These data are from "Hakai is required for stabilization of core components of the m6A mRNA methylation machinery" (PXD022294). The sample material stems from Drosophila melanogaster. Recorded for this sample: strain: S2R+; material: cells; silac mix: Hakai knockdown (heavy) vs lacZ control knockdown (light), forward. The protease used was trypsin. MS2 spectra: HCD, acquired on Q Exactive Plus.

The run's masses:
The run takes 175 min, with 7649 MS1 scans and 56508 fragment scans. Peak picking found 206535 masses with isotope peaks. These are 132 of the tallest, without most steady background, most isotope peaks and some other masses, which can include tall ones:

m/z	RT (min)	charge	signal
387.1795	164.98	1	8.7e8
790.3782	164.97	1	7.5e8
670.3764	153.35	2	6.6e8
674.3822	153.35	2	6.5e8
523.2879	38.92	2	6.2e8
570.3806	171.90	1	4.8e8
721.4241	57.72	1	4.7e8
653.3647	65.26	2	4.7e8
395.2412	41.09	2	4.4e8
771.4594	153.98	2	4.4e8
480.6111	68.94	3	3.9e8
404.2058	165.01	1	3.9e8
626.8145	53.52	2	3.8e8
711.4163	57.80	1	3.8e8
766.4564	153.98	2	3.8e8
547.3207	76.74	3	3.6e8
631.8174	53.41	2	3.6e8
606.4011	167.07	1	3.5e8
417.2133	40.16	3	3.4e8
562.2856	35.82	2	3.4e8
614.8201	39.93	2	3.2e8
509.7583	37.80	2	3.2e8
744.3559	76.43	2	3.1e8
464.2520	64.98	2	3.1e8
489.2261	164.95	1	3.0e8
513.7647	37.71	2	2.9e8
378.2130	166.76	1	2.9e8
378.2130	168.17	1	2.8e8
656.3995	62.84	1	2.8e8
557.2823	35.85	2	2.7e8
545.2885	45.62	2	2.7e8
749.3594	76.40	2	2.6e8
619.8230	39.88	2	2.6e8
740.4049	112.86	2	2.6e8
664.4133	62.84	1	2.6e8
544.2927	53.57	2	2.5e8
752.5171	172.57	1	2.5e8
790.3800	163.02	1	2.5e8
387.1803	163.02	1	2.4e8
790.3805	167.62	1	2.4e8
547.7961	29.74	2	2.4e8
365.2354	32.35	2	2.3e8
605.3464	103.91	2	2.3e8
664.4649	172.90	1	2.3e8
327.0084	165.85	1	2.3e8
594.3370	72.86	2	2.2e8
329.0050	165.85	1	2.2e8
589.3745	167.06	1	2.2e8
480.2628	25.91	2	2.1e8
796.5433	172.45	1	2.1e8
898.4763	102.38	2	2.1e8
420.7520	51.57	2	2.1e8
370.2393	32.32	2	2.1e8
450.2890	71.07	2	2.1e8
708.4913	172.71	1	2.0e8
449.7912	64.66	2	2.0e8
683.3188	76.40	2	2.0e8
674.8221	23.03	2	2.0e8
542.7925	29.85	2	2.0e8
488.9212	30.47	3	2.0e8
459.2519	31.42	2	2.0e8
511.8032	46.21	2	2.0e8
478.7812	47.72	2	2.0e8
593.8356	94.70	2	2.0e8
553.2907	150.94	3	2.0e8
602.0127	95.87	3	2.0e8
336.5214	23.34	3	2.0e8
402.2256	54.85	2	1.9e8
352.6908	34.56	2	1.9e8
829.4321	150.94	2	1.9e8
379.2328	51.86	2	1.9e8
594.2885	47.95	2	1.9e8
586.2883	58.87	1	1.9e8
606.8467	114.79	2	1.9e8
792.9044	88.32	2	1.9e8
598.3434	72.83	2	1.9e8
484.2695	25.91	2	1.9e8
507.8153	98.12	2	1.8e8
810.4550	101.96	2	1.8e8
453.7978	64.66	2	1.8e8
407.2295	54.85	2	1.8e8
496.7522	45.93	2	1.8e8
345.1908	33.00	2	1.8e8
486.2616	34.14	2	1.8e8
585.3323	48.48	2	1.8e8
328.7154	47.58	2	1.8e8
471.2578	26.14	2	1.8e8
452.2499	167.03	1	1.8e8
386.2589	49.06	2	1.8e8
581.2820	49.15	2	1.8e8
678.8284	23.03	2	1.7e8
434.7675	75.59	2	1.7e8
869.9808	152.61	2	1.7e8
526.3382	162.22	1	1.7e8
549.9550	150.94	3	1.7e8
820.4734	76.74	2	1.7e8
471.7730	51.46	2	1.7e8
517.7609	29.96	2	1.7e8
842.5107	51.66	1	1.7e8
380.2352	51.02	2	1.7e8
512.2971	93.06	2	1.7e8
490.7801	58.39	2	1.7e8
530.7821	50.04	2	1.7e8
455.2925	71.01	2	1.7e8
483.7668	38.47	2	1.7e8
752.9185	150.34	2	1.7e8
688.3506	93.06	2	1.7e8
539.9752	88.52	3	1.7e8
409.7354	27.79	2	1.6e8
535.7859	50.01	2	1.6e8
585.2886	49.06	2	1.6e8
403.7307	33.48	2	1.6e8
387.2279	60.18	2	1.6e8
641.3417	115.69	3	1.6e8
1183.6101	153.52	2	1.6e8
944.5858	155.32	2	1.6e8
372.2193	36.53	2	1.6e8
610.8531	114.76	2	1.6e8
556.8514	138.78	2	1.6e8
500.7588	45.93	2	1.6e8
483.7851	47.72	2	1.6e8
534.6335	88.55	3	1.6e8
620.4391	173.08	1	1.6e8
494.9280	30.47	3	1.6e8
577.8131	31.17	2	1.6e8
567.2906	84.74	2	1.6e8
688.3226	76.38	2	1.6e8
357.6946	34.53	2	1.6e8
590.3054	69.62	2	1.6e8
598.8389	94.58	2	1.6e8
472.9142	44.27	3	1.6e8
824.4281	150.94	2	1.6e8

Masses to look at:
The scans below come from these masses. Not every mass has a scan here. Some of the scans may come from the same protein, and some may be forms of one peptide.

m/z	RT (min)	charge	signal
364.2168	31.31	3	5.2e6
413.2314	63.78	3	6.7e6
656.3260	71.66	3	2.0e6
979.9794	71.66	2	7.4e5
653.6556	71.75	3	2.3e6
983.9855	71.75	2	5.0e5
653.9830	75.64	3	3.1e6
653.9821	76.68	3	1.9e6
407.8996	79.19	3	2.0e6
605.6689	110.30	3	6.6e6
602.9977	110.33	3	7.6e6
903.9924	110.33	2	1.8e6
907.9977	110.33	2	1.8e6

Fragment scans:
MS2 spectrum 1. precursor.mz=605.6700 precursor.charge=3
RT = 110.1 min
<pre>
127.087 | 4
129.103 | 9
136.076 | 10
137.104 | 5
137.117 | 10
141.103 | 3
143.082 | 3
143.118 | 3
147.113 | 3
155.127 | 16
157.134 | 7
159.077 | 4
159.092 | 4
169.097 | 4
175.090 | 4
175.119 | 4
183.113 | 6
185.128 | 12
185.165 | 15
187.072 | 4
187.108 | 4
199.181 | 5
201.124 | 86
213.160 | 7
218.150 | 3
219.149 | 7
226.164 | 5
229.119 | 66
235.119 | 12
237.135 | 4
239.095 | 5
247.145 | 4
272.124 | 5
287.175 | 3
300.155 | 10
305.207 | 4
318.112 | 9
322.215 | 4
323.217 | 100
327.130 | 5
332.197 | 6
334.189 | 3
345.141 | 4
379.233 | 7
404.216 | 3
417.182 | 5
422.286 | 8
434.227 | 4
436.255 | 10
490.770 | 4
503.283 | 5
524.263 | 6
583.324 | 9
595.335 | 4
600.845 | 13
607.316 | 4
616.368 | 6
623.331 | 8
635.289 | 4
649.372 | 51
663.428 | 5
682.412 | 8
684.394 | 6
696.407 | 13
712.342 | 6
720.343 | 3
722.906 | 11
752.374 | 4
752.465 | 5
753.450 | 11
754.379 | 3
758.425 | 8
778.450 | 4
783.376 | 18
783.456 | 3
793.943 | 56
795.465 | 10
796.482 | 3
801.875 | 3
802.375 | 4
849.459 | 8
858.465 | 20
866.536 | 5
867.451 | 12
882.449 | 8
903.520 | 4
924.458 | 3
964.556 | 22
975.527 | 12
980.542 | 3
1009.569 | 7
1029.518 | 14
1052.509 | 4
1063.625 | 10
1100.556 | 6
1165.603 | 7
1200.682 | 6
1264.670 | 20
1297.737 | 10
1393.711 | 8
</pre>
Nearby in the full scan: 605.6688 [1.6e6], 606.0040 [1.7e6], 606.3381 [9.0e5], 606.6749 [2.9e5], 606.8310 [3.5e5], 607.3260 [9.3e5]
Rank 1: VEAAFPHVSVDQLVPAK[+8.0142] [0.99]
Source protein: Ligatin (eIF2D, Q9GU72)
Matched peaks: 137.117 -> y1-H2O; 141.103 -> internal PA-CO; 143.082 -> internal AA; 155.127 -> y1; 169.097 -> internal PA; 185.165 -> internal LV-CO; 187.108 -> internal VS; 201.124 -> a2; 213.160 -> internal LV; 226.164 -> y2; 229.119 -> b2; 235.119 -> internal PH; 237.135 -> internal HV; 272.124 -> internal EAA; 300.155 -> b3; 305.207 -> y3-H2O; 323.217 -> y3; 334.189 -> internal PHV; 422.286 -> y4; 600.845 -> y11(2+); 649.372 -> y12(2+); 663.428 -> y6; 722.906 -> y13(2+); 752.374 -> b7; 758.425 -> y14(2+); 778.450 -> y7; 793.943 -> y15(2+); 849.459 -> y16-H2O(2+); 858.465 -> y16(2+); 964.556 -> y9; 1063.625 -> y10; 1200.682 -> y11; 1297.737 -> y12; 1393.711 -> b13

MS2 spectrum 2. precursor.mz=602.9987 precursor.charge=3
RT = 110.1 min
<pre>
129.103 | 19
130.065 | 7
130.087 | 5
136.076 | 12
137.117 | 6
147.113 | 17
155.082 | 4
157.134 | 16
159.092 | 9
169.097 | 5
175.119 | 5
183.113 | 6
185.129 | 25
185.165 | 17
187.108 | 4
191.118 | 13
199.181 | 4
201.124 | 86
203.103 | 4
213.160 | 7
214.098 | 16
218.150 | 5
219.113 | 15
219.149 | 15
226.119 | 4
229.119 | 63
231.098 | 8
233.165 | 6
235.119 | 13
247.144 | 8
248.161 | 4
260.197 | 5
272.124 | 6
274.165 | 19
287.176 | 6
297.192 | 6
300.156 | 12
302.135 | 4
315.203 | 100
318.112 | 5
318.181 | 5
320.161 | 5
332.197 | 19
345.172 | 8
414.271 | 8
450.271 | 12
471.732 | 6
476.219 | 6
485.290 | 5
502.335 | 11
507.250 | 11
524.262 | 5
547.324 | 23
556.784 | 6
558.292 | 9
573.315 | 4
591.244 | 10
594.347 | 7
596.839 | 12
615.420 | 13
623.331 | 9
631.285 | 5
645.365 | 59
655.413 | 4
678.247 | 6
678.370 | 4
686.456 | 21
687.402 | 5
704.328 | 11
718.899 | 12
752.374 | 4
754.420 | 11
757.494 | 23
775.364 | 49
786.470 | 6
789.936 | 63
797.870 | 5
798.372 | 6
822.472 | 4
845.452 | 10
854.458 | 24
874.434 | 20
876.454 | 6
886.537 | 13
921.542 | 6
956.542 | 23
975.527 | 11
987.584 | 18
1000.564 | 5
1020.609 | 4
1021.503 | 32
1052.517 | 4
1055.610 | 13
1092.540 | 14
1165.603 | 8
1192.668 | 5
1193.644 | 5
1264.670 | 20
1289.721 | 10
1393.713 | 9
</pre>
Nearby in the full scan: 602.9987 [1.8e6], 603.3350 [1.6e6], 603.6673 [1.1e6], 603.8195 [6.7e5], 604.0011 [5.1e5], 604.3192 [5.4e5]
Against scan 1, this peptide measures about 8.01 Da lighter. Shared peaks include that scan's b2, b3, b7 and b13. Moved by the same mass: that scan's y1 to 147.113, y2 to 218.150, y3 to 315.203, y4 to 414.271, y6 to 655.413.
Rank 1: VEAAFPHVSVDQLVPAK [0.99]
Source protein: Ligatin (eIF2D, Q9GU72)
Matched peaks: 129.103 -> y1-H2O; 130.087 -> y1-NH3; 147.113 -> y1; 169.097 -> internal PA; 185.165 -> internal LV-CO; 187.108 -> internal VS; 191.118 -> internal AF-CO; 201.124 -> a2; 213.160 -> internal LV; 218.150 -> y2; 219.113 -> internal AF; 229.119 -> b2; 235.119 -> internal PH; 272.124 -> internal EAA; 297.192 -> y3-H2O; 300.156 -> b3; 302.135 -> internal SVD; 315.203 -> y3; 414.271 -> y4; 596.839 -> y11(2+); 645.365 -> y12(2+); 655.413 -> y6; 718.899 -> y13(2+); 752.374 -> b7; 754.420 -> y14(2+); 789.936 -> y15(2+); 845.452 -> y16-H2O(2+); 854.458 -> y16(2+); 956.542 -> y9; 1055.610 -> y10; 1192.668 -> y11; 1289.721 -> y12; 1393.713 -> b13

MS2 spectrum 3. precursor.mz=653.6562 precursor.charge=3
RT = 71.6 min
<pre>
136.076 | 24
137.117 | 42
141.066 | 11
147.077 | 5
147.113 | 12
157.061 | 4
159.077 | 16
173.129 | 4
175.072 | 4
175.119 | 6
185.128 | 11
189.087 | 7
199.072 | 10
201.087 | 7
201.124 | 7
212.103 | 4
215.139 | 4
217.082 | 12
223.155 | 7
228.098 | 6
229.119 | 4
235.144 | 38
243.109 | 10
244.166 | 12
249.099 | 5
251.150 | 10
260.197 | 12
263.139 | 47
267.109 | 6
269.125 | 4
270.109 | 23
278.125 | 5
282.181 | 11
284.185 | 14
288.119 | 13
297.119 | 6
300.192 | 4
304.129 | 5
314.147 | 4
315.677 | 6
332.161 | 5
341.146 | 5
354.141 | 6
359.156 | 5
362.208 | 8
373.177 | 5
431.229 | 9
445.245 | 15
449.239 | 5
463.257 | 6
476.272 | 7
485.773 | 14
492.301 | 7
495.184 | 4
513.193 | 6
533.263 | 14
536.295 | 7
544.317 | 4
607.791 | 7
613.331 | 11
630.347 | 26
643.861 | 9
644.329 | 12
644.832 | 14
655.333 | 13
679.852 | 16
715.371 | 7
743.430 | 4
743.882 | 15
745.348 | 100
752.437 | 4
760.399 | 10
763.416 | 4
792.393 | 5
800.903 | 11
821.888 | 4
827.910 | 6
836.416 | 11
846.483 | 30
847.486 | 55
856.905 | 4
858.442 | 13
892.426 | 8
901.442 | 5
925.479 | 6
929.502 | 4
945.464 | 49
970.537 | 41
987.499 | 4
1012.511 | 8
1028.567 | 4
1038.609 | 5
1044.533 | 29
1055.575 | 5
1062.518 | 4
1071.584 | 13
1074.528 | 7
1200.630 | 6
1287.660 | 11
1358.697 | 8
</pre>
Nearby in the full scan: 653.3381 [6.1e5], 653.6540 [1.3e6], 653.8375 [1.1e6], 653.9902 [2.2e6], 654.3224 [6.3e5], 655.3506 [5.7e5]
Rank 1: ASEANGAASETPLFHSELK [0.99]
Source protein: a variant or close relative of Ligatin (eIF2D, Q9GU72)
Matched peaks: 141.066 -> b2-H2O; 147.113 -> y1; 159.077 -> b2; 243.109 -> internal ANG; 260.197 -> y2; 270.109 -> b3-H2O; 288.119 -> b3; 314.147 -> internal ANGA; 341.146 -> b4-H2O; 354.141 -> internal HSE; 359.156 -> b4; 476.272 -> y4; 485.773 -> y8(2+); 513.193 -> b6-NH3; 536.295 -> y9(2+); 613.331 -> y5; 644.329 -> y11(2+); 644.832 -> y11(2+)+i; 679.852 -> y12(2+); 715.371 -> y13(2+); 743.882 -> y14(2+); 760.399 -> y6; 792.393 -> y15-NH3(2+); 800.903 -> y15(2+); 827.910 -> y16-NH3(2+); 836.416 -> y16(2+); 892.426 -> y17-NH3(2+); 970.537 -> y8; 1071.584 -> y9; 1200.630 -> y10; 1287.660 -> y11; 1358.697 -> y12

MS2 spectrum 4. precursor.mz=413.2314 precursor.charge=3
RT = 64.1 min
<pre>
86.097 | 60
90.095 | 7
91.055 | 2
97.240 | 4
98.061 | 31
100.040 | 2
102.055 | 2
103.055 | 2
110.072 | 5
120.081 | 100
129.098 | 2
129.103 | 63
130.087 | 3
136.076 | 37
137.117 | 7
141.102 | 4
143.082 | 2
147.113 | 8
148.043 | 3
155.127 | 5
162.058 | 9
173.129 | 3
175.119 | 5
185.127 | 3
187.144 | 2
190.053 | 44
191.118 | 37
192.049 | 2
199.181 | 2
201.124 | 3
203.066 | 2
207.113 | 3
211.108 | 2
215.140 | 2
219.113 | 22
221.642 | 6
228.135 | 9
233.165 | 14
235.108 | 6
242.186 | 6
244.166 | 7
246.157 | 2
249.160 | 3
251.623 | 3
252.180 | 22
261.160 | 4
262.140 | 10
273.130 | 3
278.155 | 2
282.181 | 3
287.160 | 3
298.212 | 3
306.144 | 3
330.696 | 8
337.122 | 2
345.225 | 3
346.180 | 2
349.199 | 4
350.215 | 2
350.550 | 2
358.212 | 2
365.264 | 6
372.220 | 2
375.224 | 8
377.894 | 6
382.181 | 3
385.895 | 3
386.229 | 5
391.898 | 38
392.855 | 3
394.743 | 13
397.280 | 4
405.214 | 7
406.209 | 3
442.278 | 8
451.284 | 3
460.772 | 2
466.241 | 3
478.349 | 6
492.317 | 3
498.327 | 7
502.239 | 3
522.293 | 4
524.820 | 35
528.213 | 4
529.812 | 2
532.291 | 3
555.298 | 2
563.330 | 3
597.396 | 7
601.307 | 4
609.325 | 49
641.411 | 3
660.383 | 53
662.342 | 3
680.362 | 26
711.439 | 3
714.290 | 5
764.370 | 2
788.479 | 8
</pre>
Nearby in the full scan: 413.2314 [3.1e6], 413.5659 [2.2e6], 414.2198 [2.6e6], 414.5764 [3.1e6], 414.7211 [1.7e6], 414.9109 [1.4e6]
Rank 1: [+42.0106]-M[+15.9949]FLKPYRPK [0.99]
Source protein: Ligatin (eIF2D, Q9GU72)
Matched peaks: 86.097 -> imm L/I; 120.081 -> imm F; 129.103 -> y1-H2O; 130.087 -> y1-NH3; 136.076 -> imm Y; 147.113 -> y1; 162.058 -> a1; 190.053 -> b1; 233.165 -> internal FL-CO; 242.186 -> internal LK; 244.166 -> y2; 261.160 -> internal FL; 330.696 -> y5(2+); 337.122 -> b2; 350.215 -> y8(3+); 350.550 -> y8(3+)+i; 386.229 -> y6-NH3(2+); 391.898 -> parent-CH4SO(3+); 394.743 -> y6(2+); 451.284 -> y7(2+); 524.820 -> y8(2+); 563.330 -> y4; 660.383 -> y5; 788.479 -> y6

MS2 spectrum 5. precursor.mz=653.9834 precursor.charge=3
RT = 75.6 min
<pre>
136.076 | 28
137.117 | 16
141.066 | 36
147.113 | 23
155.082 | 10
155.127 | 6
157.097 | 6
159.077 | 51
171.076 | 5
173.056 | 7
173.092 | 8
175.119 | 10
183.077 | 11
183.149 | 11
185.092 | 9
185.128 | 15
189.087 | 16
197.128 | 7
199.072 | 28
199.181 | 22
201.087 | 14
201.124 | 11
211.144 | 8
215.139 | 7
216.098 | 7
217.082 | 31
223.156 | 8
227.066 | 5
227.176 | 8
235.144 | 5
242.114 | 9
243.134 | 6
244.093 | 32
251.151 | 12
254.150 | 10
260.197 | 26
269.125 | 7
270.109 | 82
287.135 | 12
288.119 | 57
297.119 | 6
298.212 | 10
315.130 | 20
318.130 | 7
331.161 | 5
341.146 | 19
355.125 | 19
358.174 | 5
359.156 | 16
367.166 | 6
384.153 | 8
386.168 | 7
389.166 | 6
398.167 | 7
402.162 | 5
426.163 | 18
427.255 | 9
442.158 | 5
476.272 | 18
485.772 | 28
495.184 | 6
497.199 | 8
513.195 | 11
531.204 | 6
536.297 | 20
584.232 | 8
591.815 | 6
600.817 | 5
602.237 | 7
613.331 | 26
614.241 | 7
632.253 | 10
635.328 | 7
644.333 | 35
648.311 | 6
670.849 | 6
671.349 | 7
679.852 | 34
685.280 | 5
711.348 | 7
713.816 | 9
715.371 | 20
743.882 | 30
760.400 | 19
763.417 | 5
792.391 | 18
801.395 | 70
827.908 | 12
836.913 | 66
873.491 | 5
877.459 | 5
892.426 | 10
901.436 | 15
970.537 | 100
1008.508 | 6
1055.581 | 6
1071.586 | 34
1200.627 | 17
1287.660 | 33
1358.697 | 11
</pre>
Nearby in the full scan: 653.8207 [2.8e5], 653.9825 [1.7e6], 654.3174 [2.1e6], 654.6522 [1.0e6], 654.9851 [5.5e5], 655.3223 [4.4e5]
Compared with scan 3, the neutral mass is about 0.98 Da heavier. Shared peaks include that scan's y9(2+), y10, y11, y11(2+), y12, y12(2+), y13(2+) and y14(2+). Shifted by that mass, divided by the ion's charge: that scan's y15(2+) to 801.395, y16(2+) to 836.913.
Rank 1: ASEAN[+0.9840]GAASETPLFHSELK [0.99]
Source protein: a variant or close relative of Ligatin (eIF2D, Q9GU72)
Matched peaks: 141.066 -> b2-H2O; 147.113 -> y1; 159.077 -> b2; 173.056 -> internal N[+0.9840]G; 173.092 -> internal EA-CO; 183.077 -> internal EA-H2O; 183.149 -> internal PL-CO; 189.087 -> internal SE-CO; 199.072 -> internal SE-H2O; 201.087 -> internal EA; 211.144 -> internal PL; 215.139 -> internal EL-CO; 217.082 -> internal SE; 243.134 -> internal EL; 244.093 -> internal AN[+0.9840]G; 260.197 -> y2; 270.109 -> b3-H2O; 287.135 -> internal GAAS; 288.119 -> b3; 315.130 -> internal AN[+0.9840]GA; 318.130 -> internal SET; 331.161 -> a4; 341.146 -> b4-H2O; 359.156 -> b4; 389.166 -> internal ASET; 476.272 -> y4; 485.772 -> y8(2+); 513.195 -> b6-H2O; 531.204 -> b6; 536.297 -> y9(2+); 584.232 -> b7-H2O; 591.815 -> y10-H2O(2+); 600.817 -> y10(2+); 602.237 -> b7; 613.331 -> y5; 635.328 -> y11-H2O(2+); 644.333 -> y11(2+); 648.311 -> parent-NH3(3+); 670.849 -> y12-H2O(2+); 671.349 -> y12-H2O(2+)+i; 679.852 -> y12(2+); 711.348 -> internal PLFHSE; 715.371 -> y13(2+); 743.882 -> y14(2+); 760.400 -> y6; 792.391 -> y15-H2O(2+); 801.395 -> y15(2+); 827.908 -> y16-H2O(2+); 836.913 -> y16(2+); 873.491 -> y7; 892.426 -> y17-H2O(2+); 901.436 -> y17(2+); 970.537 -> y8; 1071.586 -> y9; 1200.627 -> y10; 1287.660 -> y11; 1358.697 -> y12

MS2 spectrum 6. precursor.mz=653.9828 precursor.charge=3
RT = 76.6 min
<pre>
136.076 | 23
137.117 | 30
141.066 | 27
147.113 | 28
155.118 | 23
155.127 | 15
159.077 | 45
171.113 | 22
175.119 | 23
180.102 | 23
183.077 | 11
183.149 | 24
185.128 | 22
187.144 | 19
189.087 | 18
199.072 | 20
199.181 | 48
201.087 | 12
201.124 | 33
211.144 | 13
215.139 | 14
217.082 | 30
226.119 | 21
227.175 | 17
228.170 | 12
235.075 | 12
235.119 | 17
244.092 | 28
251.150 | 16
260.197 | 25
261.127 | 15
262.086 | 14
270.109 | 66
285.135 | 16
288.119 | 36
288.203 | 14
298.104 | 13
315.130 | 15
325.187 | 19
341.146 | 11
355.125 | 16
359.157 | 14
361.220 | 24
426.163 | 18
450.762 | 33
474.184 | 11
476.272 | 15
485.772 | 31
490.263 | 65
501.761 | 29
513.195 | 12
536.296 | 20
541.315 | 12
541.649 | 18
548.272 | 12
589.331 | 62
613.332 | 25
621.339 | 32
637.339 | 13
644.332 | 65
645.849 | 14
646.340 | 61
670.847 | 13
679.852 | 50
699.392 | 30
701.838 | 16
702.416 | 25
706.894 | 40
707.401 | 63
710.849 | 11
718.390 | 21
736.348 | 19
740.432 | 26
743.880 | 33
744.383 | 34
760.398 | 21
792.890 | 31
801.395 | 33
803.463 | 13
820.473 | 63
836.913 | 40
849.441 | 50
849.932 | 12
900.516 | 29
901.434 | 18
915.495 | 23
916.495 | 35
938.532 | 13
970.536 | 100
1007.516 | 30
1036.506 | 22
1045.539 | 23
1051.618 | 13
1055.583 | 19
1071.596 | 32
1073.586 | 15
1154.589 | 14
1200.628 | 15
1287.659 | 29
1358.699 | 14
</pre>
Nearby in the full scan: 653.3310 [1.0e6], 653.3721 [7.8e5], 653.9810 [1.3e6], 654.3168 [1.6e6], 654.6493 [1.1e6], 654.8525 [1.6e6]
The same precursor as scan 5. Shared peaks include scan 5's y11, y11(2+), y12, y12(2+), y14(2+), y15(2+), y16(2+) and y17(2+).
Rank 1: ASEAN[+0.9840]GAASETPLFHSELK [0.99]
Source protein: a variant or close relative of Ligatin (eIF2D, Q9GU72)
Matched peaks: 141.066 -> b2-H2O; 147.113 -> y1; 159.077 -> b2; 244.092 -> internal AN[+0.9840]G; 260.197 -> y2; 270.109 -> b3-H2O; 288.119 -> b3; 315.130 -> internal AN[+0.9840]GA; 341.146 -> b4-H2O; 359.157 -> b4; 474.184 -> b5; 476.272 -> y4; 485.772 -> y8(2+); 513.195 -> b6-H2O; 536.296 -> y9(2+); 613.332 -> y5; 644.332 -> y11(2+); 670.847 -> y12-H2O(2+); 679.852 -> y12(2+); 743.880 -> y14(2+); 744.383 -> y14(2+)+i; 760.398 -> y6; 801.395 -> y15(2+); 836.913 -> y16(2+); 901.434 -> y17(2+); 970.536 -> y8; 1200.628 -> y10; 1287.659 -> y11; 1358.699 -> y12

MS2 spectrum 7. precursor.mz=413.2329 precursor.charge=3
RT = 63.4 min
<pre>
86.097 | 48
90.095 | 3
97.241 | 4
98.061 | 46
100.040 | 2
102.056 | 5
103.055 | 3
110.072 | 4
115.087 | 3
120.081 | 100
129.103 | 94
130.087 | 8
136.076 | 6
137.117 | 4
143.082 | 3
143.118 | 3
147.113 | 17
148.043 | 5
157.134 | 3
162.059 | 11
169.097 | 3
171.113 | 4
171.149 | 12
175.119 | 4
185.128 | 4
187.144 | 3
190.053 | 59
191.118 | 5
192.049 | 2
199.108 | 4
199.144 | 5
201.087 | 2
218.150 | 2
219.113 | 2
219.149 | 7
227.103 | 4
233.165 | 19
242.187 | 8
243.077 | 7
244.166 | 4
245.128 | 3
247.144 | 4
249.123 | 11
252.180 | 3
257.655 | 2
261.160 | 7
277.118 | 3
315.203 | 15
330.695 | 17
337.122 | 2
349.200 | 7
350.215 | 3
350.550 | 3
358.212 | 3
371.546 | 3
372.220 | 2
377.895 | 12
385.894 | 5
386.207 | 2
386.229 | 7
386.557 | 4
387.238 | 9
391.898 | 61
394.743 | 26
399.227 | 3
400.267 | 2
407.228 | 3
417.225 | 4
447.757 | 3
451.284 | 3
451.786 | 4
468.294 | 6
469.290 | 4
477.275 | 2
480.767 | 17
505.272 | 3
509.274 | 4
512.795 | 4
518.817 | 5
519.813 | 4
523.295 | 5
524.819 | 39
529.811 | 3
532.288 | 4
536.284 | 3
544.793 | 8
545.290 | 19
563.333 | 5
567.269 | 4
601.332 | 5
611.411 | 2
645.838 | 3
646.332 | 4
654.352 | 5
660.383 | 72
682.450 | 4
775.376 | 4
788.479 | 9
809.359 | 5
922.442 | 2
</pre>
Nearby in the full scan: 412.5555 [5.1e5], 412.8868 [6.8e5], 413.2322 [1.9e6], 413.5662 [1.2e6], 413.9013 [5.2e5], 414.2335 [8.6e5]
The same precursor as scan 4. The peaks in common include that scan's y4, y5, y5(2+), y6, y6(2+), y7(2+), y8(2+) and y8(3+).
Rank 1: [+42.0106]-M[+15.9949]FLKPYRPK [0.99]
Source protein: Ligatin (eIF2D, Q9GU72)
Matched peaks: 86.097 -> imm L/I; 120.081 -> imm F; 129.103 -> y1-H2O; 130.087 -> y1-NH3; 136.076 -> imm Y; 147.113 -> y1; 162.059 -> a1; 190.053 -> b1; 233.165 -> internal FL-CO; 242.187 -> internal LK; 244.166 -> y2; 261.160 -> internal FL; 330.695 -> y5(2+); 337.122 -> b2; 350.215 -> y8(3+); 350.550 -> y8(3+)+i; 386.207 -> b3-CH4SO; 386.229 -> y6-NH3(2+); 391.898 -> parent-CH4SO(3+); 394.743 -> y6(2+); 400.267 -> y3; 407.228 -> parent-H2O(3+); 417.225 -> internal PYR; 451.284 -> y7(2+); 524.819 -> y8(2+); 563.333 -> y4; 660.383 -> y5; 788.479 -> y6

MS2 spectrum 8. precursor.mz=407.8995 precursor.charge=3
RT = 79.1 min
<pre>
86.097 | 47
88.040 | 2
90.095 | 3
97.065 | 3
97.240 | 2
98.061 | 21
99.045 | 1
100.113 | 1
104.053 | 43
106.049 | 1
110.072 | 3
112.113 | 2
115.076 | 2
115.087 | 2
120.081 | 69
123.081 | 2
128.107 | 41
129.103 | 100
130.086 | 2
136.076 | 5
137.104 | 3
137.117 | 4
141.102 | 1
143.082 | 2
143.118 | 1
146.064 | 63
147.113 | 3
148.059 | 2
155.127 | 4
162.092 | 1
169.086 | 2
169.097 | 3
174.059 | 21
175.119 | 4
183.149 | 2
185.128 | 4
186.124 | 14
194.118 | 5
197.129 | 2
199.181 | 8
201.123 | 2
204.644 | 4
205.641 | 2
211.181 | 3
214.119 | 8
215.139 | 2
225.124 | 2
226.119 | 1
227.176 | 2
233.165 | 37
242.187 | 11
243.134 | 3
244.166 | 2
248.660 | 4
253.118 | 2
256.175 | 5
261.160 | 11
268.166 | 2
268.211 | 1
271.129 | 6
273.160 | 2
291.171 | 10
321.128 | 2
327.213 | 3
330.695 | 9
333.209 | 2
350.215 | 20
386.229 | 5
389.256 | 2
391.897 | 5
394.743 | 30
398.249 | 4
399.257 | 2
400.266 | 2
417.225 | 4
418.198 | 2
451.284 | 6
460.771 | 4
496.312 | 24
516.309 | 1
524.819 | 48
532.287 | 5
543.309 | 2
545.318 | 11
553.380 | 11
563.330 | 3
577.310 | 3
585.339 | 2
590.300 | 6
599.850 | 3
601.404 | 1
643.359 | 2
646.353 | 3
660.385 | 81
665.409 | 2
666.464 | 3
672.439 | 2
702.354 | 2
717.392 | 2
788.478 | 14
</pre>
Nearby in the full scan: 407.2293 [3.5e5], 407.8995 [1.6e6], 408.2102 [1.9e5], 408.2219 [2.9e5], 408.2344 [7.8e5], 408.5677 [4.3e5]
Compared with scan 4, the neutral mass is about 16.00 Da lighter. The peaks in common include scan 4's y4, y5, y5(2+), y6, y6(2+), y7(2+), y8(2+) and y8(3+). Moved by the same mass: that scan's b1 to 174.059, b2 to 321.128.
Rank 1: [+42.0106]-MFLKPYRPK [0.99]
Source protein: Ligatin (eIF2D, Q9GU72)
Matched peaks: 86.097 -> imm L/I; 104.053 -> imm M; 120.081 -> imm F; 129.103 -> y1-H2O; 130.086 -> y1-NH3; 136.076 -> imm Y; 146.064 -> a1; 147.113 -> y1; 174.059 -> b1; 233.165 -> internal FL-CO; 242.187 -> internal LK; 244.166 -> y2; 261.160 -> internal FL; 321.128 -> b2; 330.695 -> y5(2+); 350.215 -> y8(3+); 386.229 -> y6-NH3(2+); 389.256 -> internal FLK; 394.743 -> y6(2+); 400.266 -> y3; 417.225 -> internal PYR; 451.284 -> y7(2+); 516.309 -> y8-NH3(2+); 524.819 -> y8(2+); 545.318 -> y4-H2O; 563.330 -> y4; 643.359 -> y5-NH3; 660.385 -> y5; 788.478 -> y6

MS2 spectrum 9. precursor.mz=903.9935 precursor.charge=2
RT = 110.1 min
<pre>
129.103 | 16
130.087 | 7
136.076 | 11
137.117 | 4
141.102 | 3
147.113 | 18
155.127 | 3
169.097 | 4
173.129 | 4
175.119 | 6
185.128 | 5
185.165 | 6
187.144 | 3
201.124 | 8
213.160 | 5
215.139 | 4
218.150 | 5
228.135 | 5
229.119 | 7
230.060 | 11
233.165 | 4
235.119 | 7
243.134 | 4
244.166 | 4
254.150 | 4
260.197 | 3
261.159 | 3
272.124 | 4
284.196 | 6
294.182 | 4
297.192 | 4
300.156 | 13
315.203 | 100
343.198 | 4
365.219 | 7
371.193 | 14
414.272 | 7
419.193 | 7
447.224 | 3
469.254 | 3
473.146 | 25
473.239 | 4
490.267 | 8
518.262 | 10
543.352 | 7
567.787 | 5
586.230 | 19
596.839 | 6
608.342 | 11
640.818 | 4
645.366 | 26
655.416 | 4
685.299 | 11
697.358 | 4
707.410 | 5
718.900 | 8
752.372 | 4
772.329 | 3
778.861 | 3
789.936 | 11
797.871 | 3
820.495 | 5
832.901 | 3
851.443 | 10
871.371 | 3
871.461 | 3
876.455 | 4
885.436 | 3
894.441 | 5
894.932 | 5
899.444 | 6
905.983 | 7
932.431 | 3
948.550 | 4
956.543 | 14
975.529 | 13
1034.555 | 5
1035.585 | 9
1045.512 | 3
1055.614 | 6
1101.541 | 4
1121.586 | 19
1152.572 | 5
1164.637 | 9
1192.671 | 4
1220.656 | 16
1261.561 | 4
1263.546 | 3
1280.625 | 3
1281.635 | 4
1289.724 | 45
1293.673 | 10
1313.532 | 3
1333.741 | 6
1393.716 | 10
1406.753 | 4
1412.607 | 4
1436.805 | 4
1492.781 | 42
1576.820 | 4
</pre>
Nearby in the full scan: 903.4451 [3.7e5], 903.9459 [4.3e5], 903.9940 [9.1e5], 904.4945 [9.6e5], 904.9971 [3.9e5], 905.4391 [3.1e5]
The same neutral mass as scan 2, at another charge and at about the same time. Recurring here: that scan's y9, y10, y11, y11(2+), y12, y12(2+), y13(2+) and y15(2+).
Rank 1: VEAAFPHVSVDQLVPAK [0.99]
Source protein: Ligatin (eIF2D, Q9GU72)
Matched peaks: 129.103 -> y1-H2O; 130.087 -> y1-NH3; 141.102 -> internal PA-CO; 147.113 -> y1; 169.097 -> internal PA; 185.165 -> internal LV-CO; 201.124 -> a2; 213.160 -> internal LV; 218.150 -> y2; 229.119 -> b2; 235.119 -> internal PH; 272.124 -> internal EAA; 297.192 -> y3-H2O; 300.156 -> b3; 315.203 -> y3; 343.198 -> a4; 371.193 -> b4; 414.272 -> y4; 419.193 -> internal EAAF; 490.267 -> a5; 518.262 -> b5; 567.787 -> b11-H2O(2+); 596.839 -> y11(2+); 640.818 -> b12(2+); 645.366 -> y12(2+); 655.416 -> y6; 697.358 -> b13(2+); 718.900 -> y13(2+); 752.372 -> b7; 789.936 -> y15(2+); 851.443 -> b8; 956.543 -> y9; 1055.614 -> y10; 1152.572 -> b11; 1192.671 -> y11; 1280.625 -> b12; 1281.635 -> b12+i; 1289.724 -> y12; 1393.716 -> b13; 1492.781 -> b14

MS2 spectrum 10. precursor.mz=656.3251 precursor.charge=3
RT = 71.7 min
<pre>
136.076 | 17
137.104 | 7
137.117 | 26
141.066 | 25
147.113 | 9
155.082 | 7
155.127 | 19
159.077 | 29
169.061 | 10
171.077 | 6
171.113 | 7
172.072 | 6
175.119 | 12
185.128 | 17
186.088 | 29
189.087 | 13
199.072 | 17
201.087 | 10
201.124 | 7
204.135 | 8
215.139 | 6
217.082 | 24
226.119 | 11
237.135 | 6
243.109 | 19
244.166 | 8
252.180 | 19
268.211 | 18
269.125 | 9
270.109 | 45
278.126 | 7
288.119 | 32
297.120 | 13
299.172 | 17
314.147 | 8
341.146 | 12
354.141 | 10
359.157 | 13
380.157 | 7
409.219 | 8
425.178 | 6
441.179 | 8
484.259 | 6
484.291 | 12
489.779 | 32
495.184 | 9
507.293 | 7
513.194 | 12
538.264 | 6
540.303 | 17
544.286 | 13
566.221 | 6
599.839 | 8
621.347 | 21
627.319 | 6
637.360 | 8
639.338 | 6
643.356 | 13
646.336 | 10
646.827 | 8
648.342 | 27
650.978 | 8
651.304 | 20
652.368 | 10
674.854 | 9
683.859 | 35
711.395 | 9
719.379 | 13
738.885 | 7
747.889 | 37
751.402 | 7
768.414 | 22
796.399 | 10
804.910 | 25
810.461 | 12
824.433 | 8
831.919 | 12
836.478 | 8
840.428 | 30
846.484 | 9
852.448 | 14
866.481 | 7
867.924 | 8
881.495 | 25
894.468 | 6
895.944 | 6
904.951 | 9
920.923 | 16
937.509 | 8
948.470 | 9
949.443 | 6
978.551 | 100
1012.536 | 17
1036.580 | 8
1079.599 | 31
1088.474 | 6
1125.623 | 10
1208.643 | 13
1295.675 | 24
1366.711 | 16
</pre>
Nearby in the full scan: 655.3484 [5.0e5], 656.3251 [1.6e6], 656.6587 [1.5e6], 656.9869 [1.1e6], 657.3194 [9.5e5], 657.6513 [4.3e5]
Against scan 3, this peptide measures about 8.01 Da heavier. Recurring here: that scan's b2, b3 and b4. Shifted by that mass: scan 3's y2 to 268.211, y4 to 484.291, y5 to 621.347, y6 to 768.414, y8 to 978.551.
Rank 1: ASEANGAASETPLFHSELK[+8.0142] [0.99]
Source protein: a variant or close relative of Ligatin (eIF2D, Q9GU72)
Matched peaks: 137.117 -> y1-H2O; 141.066 -> b2-H2O; 155.127 -> y1; 159.077 -> b2; 172.072 -> internal NG; 186.088 -> internal AN; 189.087 -> internal SE-CO; 199.072 -> internal SE-H2O; 201.087 -> internal EA; 217.082 -> internal SE; 243.109 -> internal ANG; 268.211 -> y2; 270.109 -> b3-H2O; 288.119 -> b3; 314.147 -> internal ANGA; 341.146 -> b4-H2O; 354.141 -> internal HSE; 359.157 -> b4; 484.291 -> y4; 489.779 -> y8(2+); 513.194 -> b6-NH3; 540.303 -> y9(2+); 621.347 -> y5; 639.338 -> y11-H2O(2+); 648.342 -> y11(2+); 674.854 -> y12-H2O(2+); 683.859 -> y12(2+); 719.379 -> y13(2+); 738.885 -> y14-H2O(2+); 747.889 -> y14(2+); 768.414 -> y6; 796.399 -> y15-NH3(2+); 804.910 -> y15(2+); 831.919 -> y16-NH3(2+); 840.428 -> y16(2+); 881.495 -> y7; 895.944 -> y17-H2O(2+); 904.951 -> y17(2+); 948.470 -> y18(2+); 978.551 -> y8; 1079.599 -> y9; 1208.643 -> y10; 1295.675 -> y11; 1366.711 -> y12

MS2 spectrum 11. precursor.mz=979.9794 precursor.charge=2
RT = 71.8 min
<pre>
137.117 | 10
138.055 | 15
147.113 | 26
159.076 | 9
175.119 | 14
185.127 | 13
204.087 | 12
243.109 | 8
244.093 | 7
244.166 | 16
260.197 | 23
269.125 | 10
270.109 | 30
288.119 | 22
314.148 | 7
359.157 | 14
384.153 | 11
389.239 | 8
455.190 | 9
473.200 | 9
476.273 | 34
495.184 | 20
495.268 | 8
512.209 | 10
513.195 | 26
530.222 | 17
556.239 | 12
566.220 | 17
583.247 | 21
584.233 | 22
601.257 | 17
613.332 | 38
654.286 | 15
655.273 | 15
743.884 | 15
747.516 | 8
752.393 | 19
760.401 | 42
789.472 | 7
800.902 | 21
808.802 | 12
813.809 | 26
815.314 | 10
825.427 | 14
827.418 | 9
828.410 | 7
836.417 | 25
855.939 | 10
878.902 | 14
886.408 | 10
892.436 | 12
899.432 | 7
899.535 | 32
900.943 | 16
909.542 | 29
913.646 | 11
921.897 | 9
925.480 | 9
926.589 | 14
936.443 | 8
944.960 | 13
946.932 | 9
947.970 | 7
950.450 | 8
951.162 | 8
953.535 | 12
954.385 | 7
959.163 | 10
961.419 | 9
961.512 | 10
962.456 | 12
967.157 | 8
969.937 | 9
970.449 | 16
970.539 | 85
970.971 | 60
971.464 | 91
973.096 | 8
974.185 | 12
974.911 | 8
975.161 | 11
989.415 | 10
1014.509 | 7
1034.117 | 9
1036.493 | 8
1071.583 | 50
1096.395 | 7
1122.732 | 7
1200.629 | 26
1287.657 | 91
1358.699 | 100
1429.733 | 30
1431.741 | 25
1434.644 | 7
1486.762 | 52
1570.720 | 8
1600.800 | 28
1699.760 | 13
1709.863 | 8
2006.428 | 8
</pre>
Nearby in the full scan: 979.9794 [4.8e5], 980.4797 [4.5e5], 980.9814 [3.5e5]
Same neutral mass as scan 3, at another charge and at about the same time. Recurring here: that scan's y8, y9, y10, y11, y12, y14(2+), y15(2+) and y16(2+).
Rank 1: ASEANGAASETPLFHSELK [0.99]
Source protein: a variant or close relative of Ligatin (eIF2D, Q9GU72)
Matched peaks: 147.113 -> y1; 159.076 -> b2; 243.109 -> internal ANG; 260.197 -> y2; 270.109 -> b3-H2O; 288.119 -> b3; 314.148 -> internal ANGA; 359.157 -> b4; 389.239 -> y3; 455.190 -> b5-H2O; 473.200 -> b5; 476.273 -> y4; 512.209 -> b6-H2O; 513.195 -> b6-NH3; 530.222 -> b6; 583.247 -> b7-H2O; 584.233 -> b7-NH3; 601.257 -> b7; 613.332 -> y5; 654.286 -> b8-H2O; 655.273 -> b8-NH3; 743.884 -> y14(2+); 760.401 -> y6; 800.902 -> y15(2+); 827.418 -> y16-H2O(2+); 836.417 -> y16(2+); 892.436 -> y17-NH3(2+); 900.943 -> y17(2+); 961.419 -> a11; 970.539 -> y8; 970.971 -> parent-H2O(2+); 971.464 -> parent-NH3(2+); 989.415 -> b11; 1071.583 -> y9; 1200.629 -> y10; 1287.657 -> y11; 1358.699 -> y12; 1429.733 -> y13; 1486.762 -> y14; 1570.720 -> b16; 1600.800 -> y15; 1699.760 -> b17

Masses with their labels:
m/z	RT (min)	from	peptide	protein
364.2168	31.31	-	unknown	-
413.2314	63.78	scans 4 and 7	[+42.0106]-M[+15.9949]FLKPYRPK	eIF2D
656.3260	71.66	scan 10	ASEANGAASETPLFHSELK[+8.0142]	a variant or close relative of eIF2D
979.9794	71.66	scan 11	ASEANGAASETPLFHSELK	a variant or close relative of eIF2D
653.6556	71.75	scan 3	ASEANGAASETPLFHSELK	a variant or close relative of eIF2D
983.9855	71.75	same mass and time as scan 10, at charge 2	ASEANGAASETPLFHSELK[+8.0142]	a variant or close relative of eIF2D
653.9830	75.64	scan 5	ASEAN[+0.9840]GAASETPLFHSELK	a variant or close relative of eIF2D
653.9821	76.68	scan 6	ASEAN[+0.9840]GAASETPLFHSELK	a variant or close relative of eIF2D
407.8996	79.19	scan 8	[+42.0106]-MFLKPYRPK	eIF2D
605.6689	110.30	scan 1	VEAAFPHVSVDQLVPAK[+8.0142]	eIF2D
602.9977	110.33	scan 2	VEAAFPHVSVDQLVPAK	eIF2D
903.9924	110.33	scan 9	VEAAFPHVSVDQLVPAK	eIF2D
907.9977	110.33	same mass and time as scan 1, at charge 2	VEAAFPHVSVDQLVPAK[+8.0142]	eIF2D

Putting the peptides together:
- Scans 1, 2, 3, 4, 5, 6, 7, 8, 9, 10 and 11: 3 peptides of Ligatin (eIF2D, Q9GU72) or of its close relatives.